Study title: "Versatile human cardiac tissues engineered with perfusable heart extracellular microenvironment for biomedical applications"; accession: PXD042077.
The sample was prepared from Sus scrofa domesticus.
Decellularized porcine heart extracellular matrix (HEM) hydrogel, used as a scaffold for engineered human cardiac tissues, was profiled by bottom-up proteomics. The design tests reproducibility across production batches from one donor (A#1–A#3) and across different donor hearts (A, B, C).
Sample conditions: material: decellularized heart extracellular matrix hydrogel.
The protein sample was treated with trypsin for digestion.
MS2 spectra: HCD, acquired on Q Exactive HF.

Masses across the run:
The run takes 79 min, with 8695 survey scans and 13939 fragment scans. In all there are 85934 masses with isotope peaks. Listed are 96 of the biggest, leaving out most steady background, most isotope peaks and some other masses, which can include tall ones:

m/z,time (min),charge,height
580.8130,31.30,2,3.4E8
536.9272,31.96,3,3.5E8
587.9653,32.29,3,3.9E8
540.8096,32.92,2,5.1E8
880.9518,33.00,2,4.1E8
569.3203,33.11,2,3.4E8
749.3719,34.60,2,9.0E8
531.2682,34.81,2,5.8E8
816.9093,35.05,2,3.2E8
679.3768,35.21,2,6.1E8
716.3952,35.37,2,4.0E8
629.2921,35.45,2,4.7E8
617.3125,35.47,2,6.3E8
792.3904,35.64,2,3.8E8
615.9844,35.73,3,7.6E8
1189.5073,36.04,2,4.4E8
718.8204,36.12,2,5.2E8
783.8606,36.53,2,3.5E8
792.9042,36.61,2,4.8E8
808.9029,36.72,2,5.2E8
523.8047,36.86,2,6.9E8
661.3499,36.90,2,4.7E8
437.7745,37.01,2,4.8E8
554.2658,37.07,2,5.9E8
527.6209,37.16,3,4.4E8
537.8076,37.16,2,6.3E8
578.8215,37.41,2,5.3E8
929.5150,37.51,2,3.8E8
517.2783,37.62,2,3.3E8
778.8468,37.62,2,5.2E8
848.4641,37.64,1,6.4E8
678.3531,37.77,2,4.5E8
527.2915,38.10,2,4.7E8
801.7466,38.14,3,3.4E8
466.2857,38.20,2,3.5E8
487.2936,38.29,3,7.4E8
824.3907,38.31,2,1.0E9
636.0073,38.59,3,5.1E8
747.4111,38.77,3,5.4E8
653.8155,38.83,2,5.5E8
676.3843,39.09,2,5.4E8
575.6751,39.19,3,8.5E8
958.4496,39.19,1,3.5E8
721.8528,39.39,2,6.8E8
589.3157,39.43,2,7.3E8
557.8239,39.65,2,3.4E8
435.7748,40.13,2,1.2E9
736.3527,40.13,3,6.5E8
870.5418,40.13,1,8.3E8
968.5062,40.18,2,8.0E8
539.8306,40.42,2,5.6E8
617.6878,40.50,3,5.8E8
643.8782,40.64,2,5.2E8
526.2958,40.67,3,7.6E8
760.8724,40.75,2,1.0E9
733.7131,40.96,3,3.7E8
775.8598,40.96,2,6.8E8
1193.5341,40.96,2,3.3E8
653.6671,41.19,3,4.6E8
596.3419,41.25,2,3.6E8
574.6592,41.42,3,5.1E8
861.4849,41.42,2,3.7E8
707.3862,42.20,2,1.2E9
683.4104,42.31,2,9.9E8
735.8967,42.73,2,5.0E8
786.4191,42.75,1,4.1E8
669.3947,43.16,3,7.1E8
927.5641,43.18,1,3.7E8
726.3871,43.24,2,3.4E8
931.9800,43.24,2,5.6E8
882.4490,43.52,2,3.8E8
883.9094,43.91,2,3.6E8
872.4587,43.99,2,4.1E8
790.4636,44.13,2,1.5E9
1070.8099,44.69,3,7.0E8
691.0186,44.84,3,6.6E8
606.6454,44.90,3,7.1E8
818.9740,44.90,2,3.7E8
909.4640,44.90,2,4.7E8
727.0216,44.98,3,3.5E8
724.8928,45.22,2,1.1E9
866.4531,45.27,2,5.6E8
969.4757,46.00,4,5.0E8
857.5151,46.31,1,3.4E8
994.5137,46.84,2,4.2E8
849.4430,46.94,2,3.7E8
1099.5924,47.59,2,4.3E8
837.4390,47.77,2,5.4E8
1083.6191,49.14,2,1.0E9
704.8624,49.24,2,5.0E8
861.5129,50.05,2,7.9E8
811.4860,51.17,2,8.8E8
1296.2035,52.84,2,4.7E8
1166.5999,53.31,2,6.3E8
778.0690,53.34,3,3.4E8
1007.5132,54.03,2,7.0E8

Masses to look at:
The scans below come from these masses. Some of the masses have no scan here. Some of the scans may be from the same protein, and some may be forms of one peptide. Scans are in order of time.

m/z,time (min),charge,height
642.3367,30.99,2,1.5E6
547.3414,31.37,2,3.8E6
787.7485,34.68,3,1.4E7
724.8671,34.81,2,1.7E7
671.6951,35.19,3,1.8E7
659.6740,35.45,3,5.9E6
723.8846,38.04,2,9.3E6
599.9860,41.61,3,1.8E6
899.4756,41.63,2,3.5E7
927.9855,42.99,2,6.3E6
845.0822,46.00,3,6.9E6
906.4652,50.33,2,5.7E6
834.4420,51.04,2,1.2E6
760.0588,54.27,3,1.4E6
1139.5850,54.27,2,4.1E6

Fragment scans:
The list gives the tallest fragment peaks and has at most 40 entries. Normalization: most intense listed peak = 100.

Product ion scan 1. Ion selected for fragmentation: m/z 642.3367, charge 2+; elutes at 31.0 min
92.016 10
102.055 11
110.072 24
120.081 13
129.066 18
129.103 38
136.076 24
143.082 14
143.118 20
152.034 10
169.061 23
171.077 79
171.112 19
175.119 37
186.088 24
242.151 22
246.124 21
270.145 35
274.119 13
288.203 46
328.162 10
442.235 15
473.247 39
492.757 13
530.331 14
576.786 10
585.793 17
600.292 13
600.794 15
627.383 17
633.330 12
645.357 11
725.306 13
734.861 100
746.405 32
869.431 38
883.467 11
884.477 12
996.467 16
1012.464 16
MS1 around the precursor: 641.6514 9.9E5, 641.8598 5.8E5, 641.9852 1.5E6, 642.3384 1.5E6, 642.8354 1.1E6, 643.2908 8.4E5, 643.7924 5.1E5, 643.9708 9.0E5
Possible identities: {"IGETHTDIELR": "99%"}
Protein: Collagen alpha-1(XIV) chain (A0A480LFD9)
Peak identities: {"102.055": "E immonium", "110.072": "H immonium", "143.118": "a2+", "171.112": "b2+", "175.119": "y1+", "288.203": "y2+", "442.235": "y7++", "492.757": "y8++", "530.331": "y4+", "576.786": "y10-H2O++", "585.793": "y10++", "633.330": "precursor-H2O++", "645.357": "y5+", "746.405": "y6+", "883.467": "y7+", "884.477": "y7+ M+1", "996.467": "b9+"}

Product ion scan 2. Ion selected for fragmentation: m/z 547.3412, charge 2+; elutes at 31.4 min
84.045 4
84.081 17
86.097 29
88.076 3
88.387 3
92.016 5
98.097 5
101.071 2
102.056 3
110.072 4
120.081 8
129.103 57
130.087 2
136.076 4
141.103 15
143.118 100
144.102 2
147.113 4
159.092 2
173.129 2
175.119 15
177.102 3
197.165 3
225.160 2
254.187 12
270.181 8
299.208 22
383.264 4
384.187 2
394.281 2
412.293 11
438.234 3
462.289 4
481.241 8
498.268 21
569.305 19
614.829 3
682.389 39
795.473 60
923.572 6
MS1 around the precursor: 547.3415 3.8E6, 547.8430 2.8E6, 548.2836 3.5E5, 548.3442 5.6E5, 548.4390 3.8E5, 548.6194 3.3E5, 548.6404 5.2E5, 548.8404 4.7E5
Possible identities: {"[Carbamidomethyl]-IKIIAPPER": "85%"}
Protein: Actin, alpha skeletal muscle (ACTA1, P68137) (or a close relative)
Peak identities: {"84.045": "E-H2O immonium", "84.081": "K-NH3 immonium", "86.097": "L/I immonium", "102.056": "E immonium", "143.118": "a1+", "175.119": "y1+", "254.187": "b4-H2O++", "299.208": "b2+", "384.187": "y3-NH3+", "394.281": "b3-H2O+", "412.293": "b3+", "462.289": "y8++", "481.241": "y4-NH3+", "498.268": "y4+", "569.305": "y5+", "682.389": "y6+", "795.473": "y7+", "923.572": "y8+"}

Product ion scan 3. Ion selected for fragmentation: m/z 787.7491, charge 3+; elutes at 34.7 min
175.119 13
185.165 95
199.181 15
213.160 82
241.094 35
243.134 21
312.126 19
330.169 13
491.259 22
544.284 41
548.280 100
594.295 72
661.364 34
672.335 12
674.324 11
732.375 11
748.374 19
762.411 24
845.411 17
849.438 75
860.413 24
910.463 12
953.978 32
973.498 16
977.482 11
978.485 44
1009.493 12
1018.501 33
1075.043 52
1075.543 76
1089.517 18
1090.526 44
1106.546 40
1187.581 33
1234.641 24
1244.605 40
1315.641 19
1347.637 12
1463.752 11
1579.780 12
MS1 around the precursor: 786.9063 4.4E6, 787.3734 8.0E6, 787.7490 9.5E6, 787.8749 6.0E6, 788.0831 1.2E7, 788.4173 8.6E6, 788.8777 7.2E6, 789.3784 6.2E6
Possible identities: {"IVIESLQDTQKQESTLGGGTTR": "99%"}
Protein: Collagen alpha-1(XIV) chain (A0A480LFD9)
Peak identities: {"175.119": "y1+", "185.165": "a2+", "213.160": "b2+", "243.134": "internal IE", "330.169": "internal IES", "491.259": "y5+", "548.280": "y6+", "661.364": "y7+", "732.375": "y14++", "762.411": "y8+", "845.411": "y16-NH3++", "849.438": "y9+", "910.463": "y17++", "953.978": "y18++", "978.485": "y10+", "1009.493": "y19-H2O++", "1018.501": "y19++", "1075.043": "y20++", "1075.543": "y20++ M+1", "1089.517": "y11-NH3+", "1106.546": "y11+", "1234.641": "y12+", "1463.752": "y14+"}

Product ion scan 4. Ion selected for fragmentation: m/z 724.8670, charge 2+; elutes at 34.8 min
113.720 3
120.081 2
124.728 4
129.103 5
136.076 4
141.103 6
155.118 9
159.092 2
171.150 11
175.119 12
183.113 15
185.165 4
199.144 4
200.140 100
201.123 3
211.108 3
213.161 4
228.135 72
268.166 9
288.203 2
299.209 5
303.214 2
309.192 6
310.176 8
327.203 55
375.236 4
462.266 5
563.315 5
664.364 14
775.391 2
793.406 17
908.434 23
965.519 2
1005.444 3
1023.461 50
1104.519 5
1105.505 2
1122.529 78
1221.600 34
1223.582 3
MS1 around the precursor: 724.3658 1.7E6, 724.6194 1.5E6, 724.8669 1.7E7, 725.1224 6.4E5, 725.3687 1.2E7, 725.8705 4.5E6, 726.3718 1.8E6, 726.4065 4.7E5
Possible identities: {"NLVVDDETTSSLR": "99%"}
Protein: Collagen alpha-1(XIV) chain (A0A480LFD9)
Peak identities: {"171.150": "internal VV-CO", "175.119": "y1+", "183.113": "internal SL-H2O", "185.165": "internal LV-CO", "199.144": "internal VV", "200.140": "a2+", "201.123": "internal SL", "211.108": "b2-NH3+", "213.161": "internal LV", "228.135": "b2+", "288.203": "y2+", "299.209": "a3+", "309.192": "b3-H2O+", "310.176": "b3-NH3+", "327.203": "b3+", "375.236": "y3+", "462.266": "y4+", "563.315": "y5+", "664.364": "y6+", "775.391": "y7-H2O+", "793.406": "y7+", "908.434": "y8+", "1005.444": "y9-H2O+", "1023.461": "y9+", "1104.519": "y10-H2O+", "1105.505": "y10-NH3+", "1122.529": "y10+", "1221.600": "y11+"}

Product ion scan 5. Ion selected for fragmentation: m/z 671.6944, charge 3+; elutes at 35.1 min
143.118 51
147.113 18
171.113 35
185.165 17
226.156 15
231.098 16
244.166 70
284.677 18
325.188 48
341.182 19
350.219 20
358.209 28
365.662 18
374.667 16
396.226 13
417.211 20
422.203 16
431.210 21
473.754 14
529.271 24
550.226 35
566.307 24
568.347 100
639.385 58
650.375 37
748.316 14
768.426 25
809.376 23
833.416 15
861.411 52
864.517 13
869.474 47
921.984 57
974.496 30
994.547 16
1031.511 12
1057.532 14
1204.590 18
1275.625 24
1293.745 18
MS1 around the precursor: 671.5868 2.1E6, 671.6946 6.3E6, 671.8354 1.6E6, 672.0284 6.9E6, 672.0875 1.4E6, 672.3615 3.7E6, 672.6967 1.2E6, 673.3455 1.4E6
Possible identities: {"VAPEEH[Carbamidomethyl]PTLLTEAPLNPK": "40%"}
Protein: Actin, alpha skeletal muscle (ACTA1, P68137), if the peptide is right
Peak identities: {"143.118": "a2+", "147.113": "y1+", "171.113": "b2+", "226.156": "y2-H2O+", "231.098": "internal TE", "244.166": "y2+", "284.677": "y5++", "325.188": "internal PLN", "341.182": "y3-NH3+", "358.209": "y3+", "396.226": "internal APLN", "550.226": "internal PEEH[Carbamidomethyl]", "568.347": "y5+", "639.385": "y6+", "768.426": "y7+", "869.474": "y8+", "921.984": "y16++", "1031.511": "b9+", "1293.745": "y12+"}

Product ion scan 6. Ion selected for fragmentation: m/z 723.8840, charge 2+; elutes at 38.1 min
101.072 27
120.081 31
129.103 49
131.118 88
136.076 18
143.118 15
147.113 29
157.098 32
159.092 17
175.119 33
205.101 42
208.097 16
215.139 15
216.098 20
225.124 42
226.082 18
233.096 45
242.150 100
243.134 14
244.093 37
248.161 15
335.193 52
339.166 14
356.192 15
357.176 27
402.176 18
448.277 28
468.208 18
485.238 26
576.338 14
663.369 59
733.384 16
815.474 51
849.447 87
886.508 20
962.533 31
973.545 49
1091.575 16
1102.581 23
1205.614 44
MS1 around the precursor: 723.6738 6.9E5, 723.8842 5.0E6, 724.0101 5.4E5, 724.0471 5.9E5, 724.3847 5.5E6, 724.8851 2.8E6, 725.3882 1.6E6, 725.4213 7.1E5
Possible identities: {"LQNEIWSQISTK": "99%"}
Protein: Collagen alpha-5(VI) chain (COL6A5, A0A8D1RIC6)
Peak identities: {"101.072": "Q immonium", "129.103": "y1-H2O+", "147.113": "y1+", "159.092": "W immonium", "215.139": "internal EI-CO", "216.098": "internal SQ", "225.124": "b2-NH3+", "226.082": "internal NE-H2O", "242.150": "b2+", "243.134": "internal EI", "244.093": "internal NE", "248.161": "y2+", "335.193": "y3+", "339.166": "b3-NH3+", "356.192": "b3+", "357.176": "internal NEI", "402.176": "internal WSQ", "448.277": "y4+", "468.208": "b4-NH3+", "485.238": "b4+", "576.338": "y5+", "663.369": "y6+", "849.447": "y7+", "962.533": "y8+", "1091.575": "y9+", "1205.614": "y10+"}

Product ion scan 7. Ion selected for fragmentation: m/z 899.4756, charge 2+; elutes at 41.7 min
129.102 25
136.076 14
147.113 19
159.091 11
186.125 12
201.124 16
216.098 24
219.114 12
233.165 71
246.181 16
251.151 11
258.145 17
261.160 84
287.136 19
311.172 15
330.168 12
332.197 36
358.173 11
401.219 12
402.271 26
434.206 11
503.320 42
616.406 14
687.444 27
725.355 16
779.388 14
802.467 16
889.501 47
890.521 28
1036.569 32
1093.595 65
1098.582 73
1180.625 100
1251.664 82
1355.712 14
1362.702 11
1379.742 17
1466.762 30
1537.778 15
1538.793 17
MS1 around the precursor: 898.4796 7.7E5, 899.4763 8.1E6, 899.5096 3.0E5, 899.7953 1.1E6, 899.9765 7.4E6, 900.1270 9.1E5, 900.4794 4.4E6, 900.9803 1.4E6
Possible identities: {"IFASQASGFSDALTGVVK": "99%"}
Protein: Collagen alpha-1(XIV) chain (A0A480LFD9)
Peak identities: {"129.102": "y1-H2O+", "147.113": "y1+", "216.098": "internal SQ", "219.114": "internal FA", "233.165": "a2+", "246.181": "y2+", "258.145": "internal TGV", "261.160": "b2+", "287.136": "internal ASQ", "332.197": "b3+", "358.173": "internal ASQA", "401.219": "b4-H2O+", "402.271": "y4+", "434.206": "internal FASQ", "503.320": "y5+", "616.406": "y6+", "687.444": "y7+", "802.467": "y8+", "889.501": "y9+", "1036.569": "y10+", "1093.595": "y11+", "1180.625": "y12+", "1251.664": "y13+", "1362.702": "y14-NH3+", "1466.762": "y15+", "1537.778": "y16+", "1538.793": "y16+ M+1"}

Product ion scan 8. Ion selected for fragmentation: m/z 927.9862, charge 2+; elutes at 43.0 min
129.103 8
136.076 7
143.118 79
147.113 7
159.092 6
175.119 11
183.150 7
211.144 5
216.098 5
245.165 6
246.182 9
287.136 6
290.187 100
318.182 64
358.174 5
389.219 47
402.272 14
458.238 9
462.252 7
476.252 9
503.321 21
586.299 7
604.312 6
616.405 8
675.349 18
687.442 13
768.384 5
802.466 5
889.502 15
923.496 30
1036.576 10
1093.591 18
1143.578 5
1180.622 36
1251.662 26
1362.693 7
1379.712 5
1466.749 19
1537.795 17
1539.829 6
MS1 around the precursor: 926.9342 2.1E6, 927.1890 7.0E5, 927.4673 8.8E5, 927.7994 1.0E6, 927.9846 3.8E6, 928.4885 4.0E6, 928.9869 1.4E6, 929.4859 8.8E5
Compared with scan 7, this peptide measures about 57.02 Da heavier. Recurring here: that scan's y8+, y9+, y10+, y11+, y12+, y13+, y15+ and y16+. Shifted by that mass: that scan's b2+ to 318.182, b3+ to 389.219.
Possible identities: {"[Carbamidomethyl]-IFASQASGFSDALTGVVK": "70%"}
Protein: Collagen alpha-1(XIV) chain (A0A480LFD9), if the peptide is right
Peak identities: {"129.103": "y1-H2O+", "143.118": "a1+", "147.113": "y1+", "216.098": "internal SQ", "246.182": "y2+", "287.136": "internal ASQ", "290.187": "a2+", "318.182": "b2+", "358.174": "internal ASQA", "389.219": "b3+", "402.272": "y4+", "458.238": "b4-H2O+", "476.252": "b4+", "503.321": "y5+", "586.299": "b5-H2O+", "604.312": "b5+", "616.405": "y6+", "675.349": "b6+", "687.442": "y7+", "802.466": "y8+", "889.502": "y9+", "1036.576": "y10+", "1093.591": "y11+", "1180.622": "y12+", "1251.662": "y13+", "1362.693": "y14-NH3+", "1379.712": "y14+", "1466.749": "y15+", "1537.795": "y16+"}

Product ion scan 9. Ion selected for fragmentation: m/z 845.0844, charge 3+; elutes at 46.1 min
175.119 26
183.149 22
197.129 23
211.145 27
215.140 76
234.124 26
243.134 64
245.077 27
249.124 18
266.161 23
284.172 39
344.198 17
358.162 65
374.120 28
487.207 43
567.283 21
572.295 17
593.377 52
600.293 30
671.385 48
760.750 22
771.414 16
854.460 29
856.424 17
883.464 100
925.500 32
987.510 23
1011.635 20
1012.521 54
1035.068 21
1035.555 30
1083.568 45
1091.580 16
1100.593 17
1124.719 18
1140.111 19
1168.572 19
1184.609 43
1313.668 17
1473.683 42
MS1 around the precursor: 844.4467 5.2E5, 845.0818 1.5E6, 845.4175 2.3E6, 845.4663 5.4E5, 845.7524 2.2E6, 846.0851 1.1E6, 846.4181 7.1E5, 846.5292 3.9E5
Possible identities: {"IEDELITFVC[Carbamidomethyl]ETASATC[Carbamidomethyl]PLVHK": "99%"}
Protein: Collagen alpha-1(XIV) chain (A0A480LFD9)
Peak identities: {"183.149": "internal PL-CO", "211.145": "internal PL", "215.140": "a2+", "243.134": "b2+", "245.077": "internal ED", "249.124": "internal TF", "266.161": "y2-H2O+", "284.172": "y2+", "358.162": "b3+", "374.120": "internal EDE", "487.207": "b4+", "572.295": "a5+", "593.377": "y5+", "600.293": "b5+", "854.460": "y7+", "925.500": "y8+", "1012.521": "y9+", "1083.568": "y10+", "1184.609": "y11+", "1313.668": "y12+", "1473.683": "y13+"}

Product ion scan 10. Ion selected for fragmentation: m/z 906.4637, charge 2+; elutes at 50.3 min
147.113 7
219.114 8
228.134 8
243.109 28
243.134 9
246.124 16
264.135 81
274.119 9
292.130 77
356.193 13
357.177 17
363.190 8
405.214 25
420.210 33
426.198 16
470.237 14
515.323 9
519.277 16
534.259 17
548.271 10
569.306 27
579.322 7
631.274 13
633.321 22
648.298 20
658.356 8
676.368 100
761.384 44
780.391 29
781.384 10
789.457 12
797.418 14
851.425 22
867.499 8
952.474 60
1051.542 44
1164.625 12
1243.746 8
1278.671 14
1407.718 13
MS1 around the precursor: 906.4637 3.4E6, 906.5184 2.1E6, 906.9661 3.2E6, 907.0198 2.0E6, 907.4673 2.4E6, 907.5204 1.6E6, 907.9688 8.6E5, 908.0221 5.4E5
Possible identities: {"[Carbamidomethyl]-SFLENLVTAFNVGSEK": "70%"}
Protein: Collagen alpha-1(XIV) chain (A0A480LFD9), if the peptide is right
Peak identities: {"147.113": "y1+", "219.114": "internal AF", "228.134": "internal NL", "243.134": "internal LE", "264.135": "a2+", "274.119": "b2-H2O+", "292.130": "b2+", "357.177": "internal LEN", "363.190": "y3+", "405.214": "b3+", "420.210": "y4+", "519.277": "y5+", "534.259": "b4+", "631.274": "b5-NH3+", "633.321": "y6+", "648.298": "b5+", "761.384": "b6+", "780.391": "y7+", "851.425": "y8+", "952.474": "y9+", "1051.542": "y10+", "1164.625": "y11+", "1278.671": "y12+", "1407.718": "y13+"}

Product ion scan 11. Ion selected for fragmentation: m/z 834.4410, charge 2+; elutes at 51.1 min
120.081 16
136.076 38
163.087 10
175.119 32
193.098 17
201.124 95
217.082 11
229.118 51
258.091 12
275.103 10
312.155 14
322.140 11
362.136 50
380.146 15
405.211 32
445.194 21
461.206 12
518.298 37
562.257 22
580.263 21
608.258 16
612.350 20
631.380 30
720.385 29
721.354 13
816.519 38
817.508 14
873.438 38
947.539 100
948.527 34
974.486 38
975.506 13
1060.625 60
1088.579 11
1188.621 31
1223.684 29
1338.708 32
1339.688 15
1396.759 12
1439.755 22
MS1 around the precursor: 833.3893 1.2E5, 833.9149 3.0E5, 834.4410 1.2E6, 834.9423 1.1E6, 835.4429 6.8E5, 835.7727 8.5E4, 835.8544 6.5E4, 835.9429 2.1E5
Possible identities: {"DLTDYLM[Carbamidomethyl]KILTER": "40%", "DLTDYLMK[Carbamidomethyl]ILTER": "35%"}
The peaks do not settle the modification site.
Protein: Actin, alpha skeletal muscle (ACTA1, P68137) (or a close relative), if the peptide is right
Peak identities under the best match: {"136.076": "Y immonium", "175.119": "y1+", "201.124": "a2+", "217.082": "internal TD", "229.118": "b2+", "312.155": "b3-H2O+", "362.136": "internal TDY-H2O", "380.146": "internal TDY", "405.211": "y3+", "445.194": "b4+", "518.298": "y4+", "580.263": "a5+", "608.258": "b5+", "612.350": "y9++", "631.380": "y5+", "720.385": "y11++", "721.354": "b6+", "947.539": "y7+", "1060.625": "y8+", "1223.684": "y9+", "1338.708": "y10+", "1439.755": "y11+"}

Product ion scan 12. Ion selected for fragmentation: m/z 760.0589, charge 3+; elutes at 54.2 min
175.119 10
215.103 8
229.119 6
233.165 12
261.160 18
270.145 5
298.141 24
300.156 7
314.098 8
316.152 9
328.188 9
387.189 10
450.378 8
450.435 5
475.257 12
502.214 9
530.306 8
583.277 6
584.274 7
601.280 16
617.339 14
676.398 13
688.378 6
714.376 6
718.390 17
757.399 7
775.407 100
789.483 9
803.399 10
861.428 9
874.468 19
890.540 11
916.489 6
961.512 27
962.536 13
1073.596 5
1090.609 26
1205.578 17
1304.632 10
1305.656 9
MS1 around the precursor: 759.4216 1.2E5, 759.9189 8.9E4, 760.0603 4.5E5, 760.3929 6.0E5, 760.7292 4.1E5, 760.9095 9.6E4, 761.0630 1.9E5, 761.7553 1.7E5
Possible identities: {"DSLADVIFLVDESVGTSQNLR": "99%"}
Protein: Collagen alpha-5(VI) chain (COL6A5, A0A8D1RIC6)
Peak identities: {"175.119": "y1+", "215.103": "internal DV", "233.165": "internal IF-CO", "261.160": "internal IF", "298.141": "b3-H2O+", "300.156": "internal LAD", "316.152": "b3+", "328.188": "internal DVI", "387.189": "b4+", "475.257": "internal DVIF", "502.214": "b5+", "530.306": "y4+", "583.277": "b6-H2O+", "601.280": "b6+", "617.339": "y5+", "714.376": "b7+", "718.390": "y6+", "757.399": "y7-H2O+", "775.407": "y7+", "861.428": "b8+", "874.468": "y8+", "961.512": "y9+", "1073.596": "b10+", "1205.578": "y11+", "1304.632": "y12+"}

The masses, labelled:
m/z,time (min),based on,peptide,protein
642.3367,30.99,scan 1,IGETHTDIELR,Collagen alpha-1(XIV) chain (A0A480LFD9)
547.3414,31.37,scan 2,[Carbamidomethyl]-IKIIAPPER,ACTA1 (or a close relative)
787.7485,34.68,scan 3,IVIESLQDTQKQESTLGGGTTR,Collagen alpha-1(XIV) chain (A0A480LFD9)
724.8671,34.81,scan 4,NLVVDDETTSSLR,Collagen alpha-1(XIV) chain (A0A480LFD9)
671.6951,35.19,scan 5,VAPEEH[Carbamidomethyl]PTLLTEAPLNPK (only a guess),"ACTA1, if the peptide is right"
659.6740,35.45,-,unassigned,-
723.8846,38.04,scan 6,LQNEIWSQISTK,COL6A5
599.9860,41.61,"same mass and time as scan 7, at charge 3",IFASQASGFSDALTGVVK,Collagen alpha-1(XIV) chain (A0A480LFD9)
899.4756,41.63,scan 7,IFASQASGFSDALTGVVK,Collagen alpha-1(XIV) chain (A0A480LFD9)
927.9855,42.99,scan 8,[Carbamidomethyl]-IFASQASGFSDALTGVVK (uncertain),"Collagen alpha-1(XIV) chain (A0A480LFD9), if the peptide is right"
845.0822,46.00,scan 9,IEDELITFVC[Carbamidomethyl]ETASATC[Carbamidomethyl]PLVHK,Collagen alpha-1(XIV) chain (A0A480LFD9)
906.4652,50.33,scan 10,[Carbamidomethyl]-SFLENLVTAFNVGSEK (uncertain),"Collagen alpha-1(XIV) chain (A0A480LFD9), if the peptide is right"
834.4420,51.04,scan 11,DLTDYLM[Carbamidomethyl]KILTER (only a guess),"ACTA1 (or a close relative), if the peptide is right"
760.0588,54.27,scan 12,DSLADVIFLVDESVGTSQNLR,COL6A5
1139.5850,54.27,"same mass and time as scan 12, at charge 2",DSLADVIFLVDESVGTSQNLR,COL6A5

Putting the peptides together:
- Scans 1, 3, 4, 7 and 9: 5 peptides of Collagen alpha-1(XIV) chain (A0A480LFD9). These scans cover residues 511-521, 759-771, 918-935, 969-990 and 1220-1241 of its 1799 residues. Scans 8 and 10 may belong here too.
- Scans 6 and 12: 2 peptides of Collagen alpha-5(VI) chain (COL6A5, A0A8D1RIC6). These scans cover residues 227-247 and 408-419 of its 2593 residues.